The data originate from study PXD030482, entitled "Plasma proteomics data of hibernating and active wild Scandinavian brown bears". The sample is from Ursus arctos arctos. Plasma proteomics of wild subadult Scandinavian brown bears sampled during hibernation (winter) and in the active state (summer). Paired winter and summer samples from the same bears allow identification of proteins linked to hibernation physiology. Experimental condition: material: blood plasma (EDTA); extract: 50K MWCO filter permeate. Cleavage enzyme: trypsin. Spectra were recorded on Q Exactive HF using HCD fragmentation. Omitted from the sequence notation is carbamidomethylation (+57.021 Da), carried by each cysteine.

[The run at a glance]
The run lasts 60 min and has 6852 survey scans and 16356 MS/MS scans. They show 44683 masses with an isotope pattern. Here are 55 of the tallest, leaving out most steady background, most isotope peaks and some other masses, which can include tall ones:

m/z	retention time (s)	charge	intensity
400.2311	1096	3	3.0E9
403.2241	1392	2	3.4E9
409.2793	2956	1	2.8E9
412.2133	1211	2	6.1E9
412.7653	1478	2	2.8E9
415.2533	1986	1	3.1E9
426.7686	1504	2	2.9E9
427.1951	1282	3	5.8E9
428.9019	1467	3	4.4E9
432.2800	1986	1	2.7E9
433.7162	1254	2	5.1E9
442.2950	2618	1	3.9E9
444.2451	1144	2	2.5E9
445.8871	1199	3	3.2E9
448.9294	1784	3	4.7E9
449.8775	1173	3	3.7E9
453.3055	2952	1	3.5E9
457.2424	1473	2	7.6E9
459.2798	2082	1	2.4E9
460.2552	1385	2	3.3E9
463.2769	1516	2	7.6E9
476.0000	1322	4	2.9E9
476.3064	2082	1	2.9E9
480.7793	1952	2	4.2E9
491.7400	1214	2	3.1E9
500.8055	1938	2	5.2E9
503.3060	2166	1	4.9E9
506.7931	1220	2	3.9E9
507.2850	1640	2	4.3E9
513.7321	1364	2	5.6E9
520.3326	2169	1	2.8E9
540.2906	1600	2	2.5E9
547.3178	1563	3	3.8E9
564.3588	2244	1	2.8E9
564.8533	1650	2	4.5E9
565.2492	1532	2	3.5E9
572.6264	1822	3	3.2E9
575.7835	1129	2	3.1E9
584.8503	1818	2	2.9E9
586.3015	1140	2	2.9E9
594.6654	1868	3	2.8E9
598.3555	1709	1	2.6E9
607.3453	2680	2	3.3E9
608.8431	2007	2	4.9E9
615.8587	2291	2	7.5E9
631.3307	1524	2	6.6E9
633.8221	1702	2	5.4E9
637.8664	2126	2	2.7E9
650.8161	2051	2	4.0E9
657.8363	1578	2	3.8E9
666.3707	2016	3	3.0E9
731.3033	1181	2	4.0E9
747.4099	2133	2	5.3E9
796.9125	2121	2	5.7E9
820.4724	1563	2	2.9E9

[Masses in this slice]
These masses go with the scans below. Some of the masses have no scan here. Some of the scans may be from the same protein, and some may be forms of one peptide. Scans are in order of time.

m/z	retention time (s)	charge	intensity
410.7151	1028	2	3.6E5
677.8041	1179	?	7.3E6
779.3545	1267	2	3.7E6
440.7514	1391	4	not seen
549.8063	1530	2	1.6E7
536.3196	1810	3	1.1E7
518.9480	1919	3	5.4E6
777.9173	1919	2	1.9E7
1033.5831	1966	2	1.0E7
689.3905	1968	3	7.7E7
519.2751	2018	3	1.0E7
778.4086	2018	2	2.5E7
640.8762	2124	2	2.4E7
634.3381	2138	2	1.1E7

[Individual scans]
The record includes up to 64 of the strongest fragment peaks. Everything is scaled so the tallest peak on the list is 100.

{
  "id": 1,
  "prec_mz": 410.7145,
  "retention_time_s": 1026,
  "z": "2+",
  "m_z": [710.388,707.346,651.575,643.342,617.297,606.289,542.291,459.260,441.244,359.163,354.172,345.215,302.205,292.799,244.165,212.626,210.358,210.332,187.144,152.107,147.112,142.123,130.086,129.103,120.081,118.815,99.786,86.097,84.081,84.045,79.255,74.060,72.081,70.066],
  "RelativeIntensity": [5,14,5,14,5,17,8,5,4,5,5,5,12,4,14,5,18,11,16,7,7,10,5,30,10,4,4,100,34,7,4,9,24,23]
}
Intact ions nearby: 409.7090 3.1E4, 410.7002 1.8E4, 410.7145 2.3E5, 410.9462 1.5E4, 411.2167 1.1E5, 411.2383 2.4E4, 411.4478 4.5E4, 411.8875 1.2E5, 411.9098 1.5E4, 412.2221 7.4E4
Explained peaks: 147.112 is y1 +K; 244.165 is y2 +P; 345.215 is y3 +T; 459.260 is y4 +N; 606.289 is y5 +M(ox); 707.346 is y6 +T; 354.172 is y6^2+; 129.103 is y1-H2O; 130.086 is y1-NH3; 441.244 is y4-H2O; 542.291 is y5-CH4SO; 643.342 is y6-CH4SO; 187.144 is a2; 70.066 is imm P; 74.060 is imm T; 84.081 is imm K-NH3; 86.097 is imm L/I
Sequence: LTM(ox)NTPK
Posterior probability: 0.99
From: Complement C3 (C3, A0A8M1FPW0, Ursus maritimus)

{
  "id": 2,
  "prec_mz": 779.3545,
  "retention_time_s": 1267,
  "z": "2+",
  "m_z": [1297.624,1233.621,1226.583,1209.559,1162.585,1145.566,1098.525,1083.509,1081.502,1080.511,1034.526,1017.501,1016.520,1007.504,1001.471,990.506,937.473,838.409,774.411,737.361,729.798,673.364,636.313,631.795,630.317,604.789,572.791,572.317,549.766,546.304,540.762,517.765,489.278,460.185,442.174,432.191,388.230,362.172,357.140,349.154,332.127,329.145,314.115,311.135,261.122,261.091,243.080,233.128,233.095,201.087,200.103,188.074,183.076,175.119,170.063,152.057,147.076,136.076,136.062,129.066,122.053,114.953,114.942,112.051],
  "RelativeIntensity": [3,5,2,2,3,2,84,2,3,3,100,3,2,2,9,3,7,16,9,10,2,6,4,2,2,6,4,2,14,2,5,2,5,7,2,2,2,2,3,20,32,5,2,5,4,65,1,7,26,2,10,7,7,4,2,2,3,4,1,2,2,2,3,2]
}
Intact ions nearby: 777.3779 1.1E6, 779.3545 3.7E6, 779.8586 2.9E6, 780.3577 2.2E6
Explained peaks: 175.119 is y1 +R; 388.230 is y3 +NV; 489.278 is y4 +T; 636.313 is y5 +M(ox); 737.361 is y6 +T; 838.409 is y7 +T; 1001.471 is y8 +Y; 1098.525 is y9 +P; 549.766 is y9^2+; 1226.583 is y10 +Q; 1297.624 is y11 +A; 261.091 is b2 +ME; 332.127 is b3 +A; 460.185 is b4 +Q; 572.317 is y5-CH4SO; 673.364 is y6-CH4SO; 774.411 is y7-CH4SO; 937.473 is y8-CH4SO; 1034.526 is y9-CH4SO; 1080.511 is y9-H2O; 1081.502 is y9-NH3; 517.765 is y9-CH4SO^2+; 540.762 is y9-H2O^2+; 1162.585 is y10-CH4SO; 1209.559 is y10-NH3; 604.789 is y10-H2O^2+; 1233.621 is y11-CH4SO; 243.080 is b2-H2O; 314.115 is b3-H2O; 442.174 is b4-H2O; 233.095 is a2; 432.191 is a4; 183.076 is int(EA-H2O); 200.103 is int(AQ); 201.087 is int(EA); 233.128 is int(PY-CO); 261.122 is int(PY); 311.135 is int(EAQ-H2O); 329.145 is int(EAQ); 362.172 is int(PYT); 136.076 is imm Y
Sequence: MEAQPYTTM(ox)TNVR
Posterior probability: 0.99
From: Complement C3 (C3, A0A8M1FPW0, Ursus maritimus)

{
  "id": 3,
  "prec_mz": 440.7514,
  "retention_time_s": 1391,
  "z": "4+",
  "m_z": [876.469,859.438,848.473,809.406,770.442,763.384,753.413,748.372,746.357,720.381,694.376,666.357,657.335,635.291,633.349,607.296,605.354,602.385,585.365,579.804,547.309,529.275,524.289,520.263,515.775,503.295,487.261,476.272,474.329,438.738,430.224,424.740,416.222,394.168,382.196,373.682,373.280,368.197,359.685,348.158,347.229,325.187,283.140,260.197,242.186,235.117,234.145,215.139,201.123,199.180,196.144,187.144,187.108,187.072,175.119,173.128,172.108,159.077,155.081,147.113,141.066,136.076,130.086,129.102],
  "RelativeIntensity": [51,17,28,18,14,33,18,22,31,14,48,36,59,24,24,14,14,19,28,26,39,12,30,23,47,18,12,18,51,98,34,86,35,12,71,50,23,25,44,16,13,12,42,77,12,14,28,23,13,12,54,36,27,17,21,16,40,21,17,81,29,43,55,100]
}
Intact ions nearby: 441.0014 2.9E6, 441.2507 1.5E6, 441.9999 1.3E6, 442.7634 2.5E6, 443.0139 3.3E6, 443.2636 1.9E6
Explained peaks: 147.113 is y1 +K; 260.197 is y2 +L; 373.280 is y3 +I; 187.144 is y3^2+; 474.329 is y4 +T; 602.385 is y5 +Q; 529.275 is b4; 763.384 is b6 +PH; 382.196 is b6^2+; 876.469 is b7 +L; 438.738 is b7^2+; 487.261 is b8^2+ +P; 515.775 is b9^2+ +G; 579.804 is b10^2+ +Q; 129.102 is y1-H2O; 130.086 is y1-NH3; 242.186 is y2-H2O; 585.365 is y5-NH3; 770.442 is y7-NH3; 746.357 is b6-NH3; 373.682 is b6-NH3^2+; 859.438 is b7-NH3; 430.224 is b7-NH3^2+; 848.473 is a7; 155.081 is int(PG); 215.139 is int(TI); 235.117 is int(PH); 283.140 is int(PGQ); 520.263 is int(ERPH)
Sequence: KDERPHLPGQQTILK
Posterior probability: 0.99
From: Complement C3 (C3, A0A8M1FPW0, Ursus maritimus)

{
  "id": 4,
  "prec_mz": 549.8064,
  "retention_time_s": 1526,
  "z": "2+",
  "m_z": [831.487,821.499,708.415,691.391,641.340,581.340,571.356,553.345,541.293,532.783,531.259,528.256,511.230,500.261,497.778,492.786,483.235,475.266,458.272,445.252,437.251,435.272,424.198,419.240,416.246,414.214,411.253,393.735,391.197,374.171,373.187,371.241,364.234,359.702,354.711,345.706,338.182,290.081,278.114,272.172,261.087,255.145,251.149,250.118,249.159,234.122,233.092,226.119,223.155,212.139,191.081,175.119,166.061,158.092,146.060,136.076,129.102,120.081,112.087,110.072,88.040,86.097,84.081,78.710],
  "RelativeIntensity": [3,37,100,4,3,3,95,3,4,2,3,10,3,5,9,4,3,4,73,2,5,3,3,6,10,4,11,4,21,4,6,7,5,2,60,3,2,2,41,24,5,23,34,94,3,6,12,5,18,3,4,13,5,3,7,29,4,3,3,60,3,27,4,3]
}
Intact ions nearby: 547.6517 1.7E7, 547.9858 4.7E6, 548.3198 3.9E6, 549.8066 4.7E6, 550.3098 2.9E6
Explained peaks: 175.119 is y1 +R; 272.172 is y2 +P; 371.241 is y3 +V; 458.272 is y4 +S; 571.356 is y5 +L; 708.415 is y6 +H; 354.711 is y6^2+; 821.499 is y7 +L; 411.253 is y7^2+; 492.786 is y8^2+ +Y; 278.114 is b2 +NY; 391.197 is b3 +L; 528.256 is b4 +H; 641.340 is b5 +L; 158.092 is y1-NH3; 255.145 is y2-NH3; 553.345 is y5-H2O; 691.391 is y6-NH3; 345.706 is y6-H2O^2+; 261.087 is b2-NH3; 373.187 is b3-H2O; 374.171 is b3-NH3; 511.230 is b4-NH3; 250.118 is a2; 500.261 is a4; 541.293 is precursor-NH3^2+; 223.155 is int(LH-CO); 251.149 is int(LH); 338.182 is int(HLS); 364.234 is int(LHL); 414.214 is int(YLH); 437.251 is int(HLSV); 86.097 is imm L/I; 110.072 is imm H; 112.087 is imm R-NH3; 136.076 is imm Y
Sequence: NYLHLSVPR
Posterior probability: 0.99
From: Complement C3 (C3, A0A8M1FPW0, Ursus maritimus)

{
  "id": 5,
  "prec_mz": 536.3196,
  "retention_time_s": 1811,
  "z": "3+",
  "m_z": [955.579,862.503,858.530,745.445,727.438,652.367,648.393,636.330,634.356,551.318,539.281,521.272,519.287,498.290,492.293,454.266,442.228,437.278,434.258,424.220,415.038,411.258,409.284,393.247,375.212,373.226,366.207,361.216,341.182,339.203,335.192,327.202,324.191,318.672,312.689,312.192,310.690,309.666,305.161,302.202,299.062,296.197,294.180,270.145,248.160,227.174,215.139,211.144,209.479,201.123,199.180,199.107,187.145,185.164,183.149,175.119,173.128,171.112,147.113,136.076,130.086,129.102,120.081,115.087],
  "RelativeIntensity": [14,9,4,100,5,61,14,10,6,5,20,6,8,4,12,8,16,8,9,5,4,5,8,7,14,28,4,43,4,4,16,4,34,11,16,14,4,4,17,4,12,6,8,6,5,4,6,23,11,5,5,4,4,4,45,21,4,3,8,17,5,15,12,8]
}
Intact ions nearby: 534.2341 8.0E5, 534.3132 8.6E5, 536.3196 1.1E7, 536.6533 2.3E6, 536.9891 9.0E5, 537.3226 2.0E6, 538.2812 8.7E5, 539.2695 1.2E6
Explained peaks: 147.113 is y1 +K; 248.160 is y2 +T; 335.192 is y3 +S; 434.258 is y4 +V; 648.393 is y6 +IT; 745.445 is y7 +P; 373.226 is y7^2+; 858.530 is y8 +L; 955.579 is y9 +P; 199.107 is b2 +TP; 327.202 is b3 +K; 442.228 is b4 +D; 539.281 is b5 +P; 270.145 is b5^2+; 652.367 is b6 +L; 375.212 is b7^2+ +P; 862.503 is b8 +L; 129.102 is y1-H2O; 130.086 is y1-NH3; 727.438 is y7-H2O; 424.220 is b4-H2O; 521.272 is b5-H2O; 634.356 is b6-H2O; 366.207 is b7-H2O^2+; 171.112 is a2; 173.128 is int(TV-CO); 183.149 is int(PL-CO); 187.145 is int(IT-CO); 201.123 is int(TV); 211.144 is int(PL); 215.139 is int(IT); 294.180 is int(PIT-H2O); 312.192 is int(PIT); 341.182 is int(PKD); 411.258 is int(PITV); 454.266 is int(KDPL); 498.290 is int(PITVS); 551.318 is int(PKDPL)
Sequence: TPKDPLPLPITVSTK
Posterior probability: 0.99
From: Complement C3 (C3, A0A8M1FPW0, Ursus maritimus)

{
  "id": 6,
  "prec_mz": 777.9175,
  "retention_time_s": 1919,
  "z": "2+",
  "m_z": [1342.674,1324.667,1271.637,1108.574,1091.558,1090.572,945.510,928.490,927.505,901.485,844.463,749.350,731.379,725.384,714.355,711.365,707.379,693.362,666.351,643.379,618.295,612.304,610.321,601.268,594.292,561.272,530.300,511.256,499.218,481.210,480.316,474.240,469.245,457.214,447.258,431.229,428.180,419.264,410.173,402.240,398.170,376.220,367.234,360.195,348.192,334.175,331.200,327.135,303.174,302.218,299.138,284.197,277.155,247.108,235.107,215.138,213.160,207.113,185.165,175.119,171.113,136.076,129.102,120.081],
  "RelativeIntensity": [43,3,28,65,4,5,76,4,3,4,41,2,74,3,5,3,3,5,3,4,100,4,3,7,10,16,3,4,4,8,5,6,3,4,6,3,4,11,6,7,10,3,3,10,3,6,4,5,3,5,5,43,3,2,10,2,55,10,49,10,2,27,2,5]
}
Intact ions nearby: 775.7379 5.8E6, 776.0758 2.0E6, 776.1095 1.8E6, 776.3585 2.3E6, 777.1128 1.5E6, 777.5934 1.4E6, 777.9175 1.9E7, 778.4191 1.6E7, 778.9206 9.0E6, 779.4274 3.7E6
Explained peaks: 175.119 is y1 +R; 303.174 is y2 +Q; 360.195 is y3 +G; 474.240 is y4 +N; 561.272 is y5 +S; 618.295 is y6 +G; 731.379 is y7 +I; 844.463 is y8 +L; 945.510 is y9 +T; 1108.574 is y10 +Y; 1271.637 is y11 +Y; 1342.674 is y12 +A; 213.160 is b2 +LV; 284.197 is b3 +A; 447.258 is b4 +Y; 610.321 is b5 +Y; 711.365 is b6 +T; 457.214 is y4-NH3; 601.268 is y6-NH3; 714.355 is y7-NH3; 927.505 is y9-H2O; 928.490 is y9-NH3; 1090.572 is y10-H2O; 1324.667 is y12-H2O; 693.362 is b6-H2O; 185.165 is a2; 419.264 is a4; 171.113 is int(VA); 207.113 is int(AY-CO); 215.138 is int(TL); 235.107 is int(AY); 299.138 is int(YY-CO); 327.135 is int(YY); 334.175 is int(VAY); 398.170 is int(AYY); 410.173 is int(YYT-H2O); 428.180 is int(YYT); 499.218 is int(AYYT); 136.076 is imm Y
Sequence: LVAYYTLIGSNGQR
Posterior probability: 0.99
From: Complement C3 (C3, A0A8M1FPW0, Ursus maritimus)

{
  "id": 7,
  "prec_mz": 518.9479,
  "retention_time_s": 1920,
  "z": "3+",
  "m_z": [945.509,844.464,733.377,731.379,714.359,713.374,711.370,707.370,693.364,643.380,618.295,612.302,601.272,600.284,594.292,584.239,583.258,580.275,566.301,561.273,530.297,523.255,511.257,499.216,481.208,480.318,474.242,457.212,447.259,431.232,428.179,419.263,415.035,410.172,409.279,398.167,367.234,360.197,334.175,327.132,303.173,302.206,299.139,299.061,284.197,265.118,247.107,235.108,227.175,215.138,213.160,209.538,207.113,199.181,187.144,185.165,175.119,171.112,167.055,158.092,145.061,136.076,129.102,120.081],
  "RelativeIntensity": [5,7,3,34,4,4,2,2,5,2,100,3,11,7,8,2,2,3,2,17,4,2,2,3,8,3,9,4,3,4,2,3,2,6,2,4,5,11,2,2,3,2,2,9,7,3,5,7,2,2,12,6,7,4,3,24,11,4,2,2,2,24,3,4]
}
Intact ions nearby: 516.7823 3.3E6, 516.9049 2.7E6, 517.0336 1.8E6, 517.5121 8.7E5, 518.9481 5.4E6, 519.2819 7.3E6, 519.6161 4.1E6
The same neutral mass as scan 6, in a different charge state and at about the same time. Recurring here: scan 6's y2, y3, y4, y5, y6, y7, y8 and y9.
Explained peaks: 175.119 is y1 +R; 303.173 is y2 +Q; 360.197 is y3 +G; 474.242 is y4 +N; 561.273 is y5 +S; 618.295 is y6 +G; 731.379 is y7 +I; 844.464 is y8 +L; 945.509 is y9 +T; 213.160 is b2 +LV; 284.197 is b3 +A; 447.259 is b4 +Y; 711.370 is b6 +YT; 158.092 is y1-NH3; 457.212 is y4-NH3; 600.284 is y6-H2O; 601.272 is y6-NH3; 713.374 is y7-H2O; 714.359 is y7-NH3; 693.364 is b6-H2O; 185.165 is a2; 419.263 is a4; 145.061 is int(GS); 171.112 is int(VA); 187.144 is int(TL-CO); 199.181 is int(LI-CO); 207.113 is int(AY-CO); 215.138 is int(TL); 227.175 is int(LI); 235.108 is int(AY); 247.107 is int(YT-H2O); 265.118 is int(YT); 299.139 is int(YY-CO); 327.132 is int(YY); 334.175 is int(VAY); 398.167 is int(AYY); 410.172 is int(YYT-H2O); 428.179 is int(YYT); 499.216 is int(AYYT); 136.076 is imm Y
Sequence: LVAYYTLIGSNGQR
Posterior probability: 0.99
From: Complement C3 (C3, A0A8M1FPW0, Ursus maritimus)

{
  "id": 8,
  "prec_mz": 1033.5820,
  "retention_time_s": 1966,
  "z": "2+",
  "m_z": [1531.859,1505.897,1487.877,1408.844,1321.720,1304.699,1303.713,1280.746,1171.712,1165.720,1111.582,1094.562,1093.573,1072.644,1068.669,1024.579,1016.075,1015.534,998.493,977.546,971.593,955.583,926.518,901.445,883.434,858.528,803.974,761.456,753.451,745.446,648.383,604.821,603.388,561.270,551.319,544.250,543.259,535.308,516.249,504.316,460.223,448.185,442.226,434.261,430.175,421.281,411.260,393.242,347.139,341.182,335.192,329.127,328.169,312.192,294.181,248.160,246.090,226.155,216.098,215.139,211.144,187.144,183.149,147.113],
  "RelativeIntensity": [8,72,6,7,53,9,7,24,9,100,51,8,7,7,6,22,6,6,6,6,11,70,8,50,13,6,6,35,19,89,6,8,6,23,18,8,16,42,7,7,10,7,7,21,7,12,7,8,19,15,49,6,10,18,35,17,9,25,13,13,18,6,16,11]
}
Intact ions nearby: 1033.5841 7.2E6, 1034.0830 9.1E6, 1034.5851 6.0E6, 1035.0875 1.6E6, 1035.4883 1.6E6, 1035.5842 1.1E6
Against scan 5, this peptide measures about 459.21 Da heavier. Recurring here: that scan's y1, y2, y3, y4, y7, y8 and y9. Shifted by that mass, divided by the ion's charge: that scan's b4 to 901.445 (b8 here), b5 to 998.493 (b9 here), b6 to 1111.582 (b10 here), b7^2+ to 604.821 (b11^2+ here), b8 to 1321.720 (b12 here).
Explained peaks: 147.113 is y1 +K; 248.160 is y2 +T; 335.192 is y3 +S; 434.261 is y4 +V; 535.308 is y5 +T; 745.446 is y7 +PI; 858.528 is y8 +L; 955.583 is y9 +P; 1068.669 is y10 +L; 1165.720 is y11 +P; 1280.746 is y12 +D; 1408.844 is y13 +K; 1505.897 is y14 +P; 753.451 is y14^2+; 803.974 is y15^2+ +T; 926.518 is y17^2+ +MN; 215.139 is b2 +LT; 460.223 is b4 +MN; 561.270 is b5 +T; 901.445 is b8 +PKD; 998.493 is b9 +P; 1111.582 is b10 +L; 604.821 is b11^2+ +P; 1321.720 is b12 +L; 1531.859 is b14 +PI; 1487.877 is y14-H2O; 328.169 is b3-H2O; 543.259 is b5-H2O; 883.434 is b8-H2O; 1093.573 is b10-H2O; 1094.562 is b10-NH3; 1303.713 is b12-H2O; 1304.699 is b12-NH3; 187.144 is a2; 1024.579 is precursor-H2O^2+; 183.149 is int(PL-CO); 211.144 is int(PL); 216.098 is int(NT); 226.155 is int(PK); 246.090 is int(MN); 294.181 is int(PIT-H2O); 312.192 is int(PIT); 329.127 is int(TMN-H2O); 341.182 is int(PKD); 347.139 is int(TMN); 411.260 is int(PITV); 421.281 is int(PLPL); 448.185 is int(TMNT); 551.319 is int(PKDPL)
Sequence: LTMNTPKDPLPLPITVSTK
Posterior probability: 0.99
From: Complement C3 (C3, A0A8M1FPW0, Ursus maritimus)

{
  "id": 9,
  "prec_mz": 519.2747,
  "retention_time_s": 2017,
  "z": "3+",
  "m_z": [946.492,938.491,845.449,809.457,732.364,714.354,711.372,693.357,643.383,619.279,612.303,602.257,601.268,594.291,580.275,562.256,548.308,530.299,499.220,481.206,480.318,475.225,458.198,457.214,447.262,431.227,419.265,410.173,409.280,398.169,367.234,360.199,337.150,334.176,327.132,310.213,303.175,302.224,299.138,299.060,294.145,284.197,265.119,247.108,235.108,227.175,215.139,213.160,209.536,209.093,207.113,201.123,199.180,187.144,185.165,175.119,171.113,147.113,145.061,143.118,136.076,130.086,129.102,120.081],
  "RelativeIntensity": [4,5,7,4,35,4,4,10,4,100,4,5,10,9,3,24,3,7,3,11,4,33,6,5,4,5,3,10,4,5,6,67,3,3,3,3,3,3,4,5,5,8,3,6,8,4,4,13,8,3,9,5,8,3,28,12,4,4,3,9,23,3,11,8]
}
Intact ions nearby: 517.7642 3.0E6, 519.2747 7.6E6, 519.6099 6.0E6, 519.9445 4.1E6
Relative to scan 7, the neutral mass is about 0.98 Da heavier. Shared peaks include that scan's b2, b3, b4, b6, y1, y2 and y3. Shifted by that mass: that scan's y4 to 475.225, y5 to 562.256, y6 to 619.279, y7 to 732.364, y8 to 845.449.
Explained peaks: 175.119 is y1 +R; 303.175 is y2 +Q; 360.199 is y3 +G; 475.225 is y4 +N(deam); 562.256 is y5 +S; 619.279 is y6 +G; 732.364 is y7 +I; 845.449 is y8 +L; 946.492 is y9 +T; 213.160 is b2 +LV; 284.197 is b3 +A; 447.262 is b4 +Y; 711.372 is b6 +YT; 457.214 is y4-H2O; 458.198 is y4-NH3; 601.268 is y6-H2O; 602.257 is y6-NH3; 714.354 is y7-H2O; 693.357 is b6-H2O; 185.165 is a2; 419.265 is a4; 143.118 is int(VA-CO); 145.061 is int(GS); 171.113 is int(VA); 187.144 is int(TL-CO); 199.180 is int(LI-CO); 207.113 is int(AY-CO); 215.139 is int(TL); 227.175 is int(LI); 235.108 is int(AY); 247.108 is int(YT-H2O); 265.119 is int(YT); 299.138 is int(YY-CO); 327.132 is int(YY); 334.176 is int(VAY); 398.169 is int(AYY); 499.220 is int(AYYT); 136.076 is imm Y
Sequence: LVAYYTLIGSN(deam)GQR
Posterior probability: 0.99
From: Complement C3 (C3, A0A8M1FPW0, Ursus maritimus)

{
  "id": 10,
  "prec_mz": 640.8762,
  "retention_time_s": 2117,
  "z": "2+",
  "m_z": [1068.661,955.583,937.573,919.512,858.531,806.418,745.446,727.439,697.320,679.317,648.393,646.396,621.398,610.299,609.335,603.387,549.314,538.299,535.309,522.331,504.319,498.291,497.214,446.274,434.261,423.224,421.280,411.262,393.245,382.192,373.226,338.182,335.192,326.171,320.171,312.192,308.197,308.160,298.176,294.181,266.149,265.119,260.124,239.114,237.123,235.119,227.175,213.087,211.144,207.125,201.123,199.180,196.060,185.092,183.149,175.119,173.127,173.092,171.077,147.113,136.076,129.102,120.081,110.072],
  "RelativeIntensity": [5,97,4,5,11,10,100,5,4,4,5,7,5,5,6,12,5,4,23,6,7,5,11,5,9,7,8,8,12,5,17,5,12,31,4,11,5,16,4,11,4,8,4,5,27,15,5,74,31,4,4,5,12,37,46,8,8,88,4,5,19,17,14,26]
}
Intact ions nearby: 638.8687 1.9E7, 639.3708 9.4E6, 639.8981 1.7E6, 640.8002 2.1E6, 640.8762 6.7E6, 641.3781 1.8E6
Relative to scan 5, the neutral mass is about 326.20 Da lighter. The peaks in common include that scan's y1, y3, y4, y6, y7, y7^2+, y8 and y9. Shifted by that mass: that scan's b5 to 213.087 (b2 here), b6 to 326.171 (b3 here).
Explained peaks: 147.113 is y1 +K; 335.192 is y3 +ST; 434.261 is y4 +V; 535.309 is y5 +T; 648.393 is y6 +I; 745.446 is y7 +P; 373.226 is y7^2+; 858.531 is y8 +L; 955.583 is y9 +P; 1068.661 is y10 +L; 213.087 is b2 +DP; 326.171 is b3 +L; 423.224 is b4 +P; 129.102 is y1-H2O; 727.439 is y7-H2O; 937.573 is y9-H2O; 308.160 is b3-H2O; 185.092 is a2; 298.176 is a3; 173.127 is int(TV-CO); 183.149 is int(PL-CO); 201.123 is int(TV); 211.144 is int(PL); 294.181 is int(PIT-H2O); 308.197 is int(PLP); 312.192 is int(PIT); 411.262 is int(PITV); 421.280 is int(PLPL); 498.291 is int(PITVS); 522.331 is int(PLPIT); 621.398 is int(PLPITV)
Sequence: DPLPLPITVSTK
Posterior probability: 0.99
From: Complement C3 (C3, A0A8M1FPW0, Ursus maritimus)

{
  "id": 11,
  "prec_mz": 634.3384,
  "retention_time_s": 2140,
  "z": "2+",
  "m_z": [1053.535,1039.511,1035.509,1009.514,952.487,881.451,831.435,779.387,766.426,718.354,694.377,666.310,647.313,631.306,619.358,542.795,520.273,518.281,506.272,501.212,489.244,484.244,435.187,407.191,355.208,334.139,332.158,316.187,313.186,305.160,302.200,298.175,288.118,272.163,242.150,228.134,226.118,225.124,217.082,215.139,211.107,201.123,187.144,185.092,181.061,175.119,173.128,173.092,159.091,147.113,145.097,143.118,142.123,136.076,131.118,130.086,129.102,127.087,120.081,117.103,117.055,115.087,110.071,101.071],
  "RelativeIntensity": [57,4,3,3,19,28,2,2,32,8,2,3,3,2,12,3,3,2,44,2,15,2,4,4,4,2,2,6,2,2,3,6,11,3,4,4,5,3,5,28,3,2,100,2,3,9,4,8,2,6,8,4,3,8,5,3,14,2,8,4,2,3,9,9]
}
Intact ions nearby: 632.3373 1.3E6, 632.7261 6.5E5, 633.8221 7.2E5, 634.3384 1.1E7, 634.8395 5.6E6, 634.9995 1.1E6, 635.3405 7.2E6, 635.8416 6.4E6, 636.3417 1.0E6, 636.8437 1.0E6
Explained peaks: 175.119 is y1 +R; 506.272 is y4 +PSF; 619.358 is y5 +I; 766.426 is y6 +F; 881.451 is y7 +D; 952.487 is y8 +A; 1053.535 is y9 +T; 215.139 is b2 +TI; 316.187 is b3 +T; 305.160 is y2-NH3; 489.244 is y4-NH3; 298.175 is b3-H2O; 484.244 is b5-H2O; 631.306 is b6-H2O; 187.144 is a2; 145.097 is int(TA-CO); 173.092 is int(TA); 185.092 is int(PS); 288.118 is int(TAD); 332.158 is int(PSF); 334.139 is int(ADF); 435.187 is int(TADF); 120.081 is imm F
Sequence: TITADFIPSFR
Posterior probability: 0.99
From: Complement C3 (C3, A0A8M1FPW0, Ursus maritimus)

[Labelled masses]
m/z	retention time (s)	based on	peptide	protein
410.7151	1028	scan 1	LTM(ox)NTPK	Complement C3 (A0A8M1FPW0)
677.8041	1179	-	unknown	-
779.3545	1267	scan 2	MEAQPYTTM(ox)TNVR	Complement C3 (A0A8M1FPW0)
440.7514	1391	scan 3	KDERPHLPGQQTILK	Complement C3 (A0A8M1FPW0)
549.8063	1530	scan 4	NYLHLSVPR	Complement C3 (A0A8M1FPW0)
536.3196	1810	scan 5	TPKDPLPLPITVSTK	Complement C3 (A0A8M1FPW0)
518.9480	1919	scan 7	LVAYYTLIGSNGQR	Complement C3 (A0A8M1FPW0)
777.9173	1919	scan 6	LVAYYTLIGSNGQR	Complement C3 (A0A8M1FPW0)
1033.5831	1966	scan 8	LTMNTPKDPLPLPITVSTK	Complement C3 (A0A8M1FPW0)
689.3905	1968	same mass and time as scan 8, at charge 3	LTMNTPKDPLPLPITVSTK	Complement C3 (A0A8M1FPW0)
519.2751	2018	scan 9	LVAYYTLIGSN(deam)GQR	Complement C3 (A0A8M1FPW0)
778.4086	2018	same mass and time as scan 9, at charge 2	LVAYYTLIGSN(deam)GQR	Complement C3 (A0A8M1FPW0)
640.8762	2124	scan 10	DPLPLPITVSTK	Complement C3 (A0A8M1FPW0)
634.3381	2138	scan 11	TITADFIPSFR	Complement C3 (A0A8M1FPW0)

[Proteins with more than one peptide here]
- Scans 1, 2, 3, 4, 5, 6, 7, 8, 9, 10 and 11: 9 peptides of Complement C3 (C3, A0A8M1FPW0, Ursus maritimus). These scans cover residues 408-426, 440-461, 519-543 and 569-583 of its 1663 residues.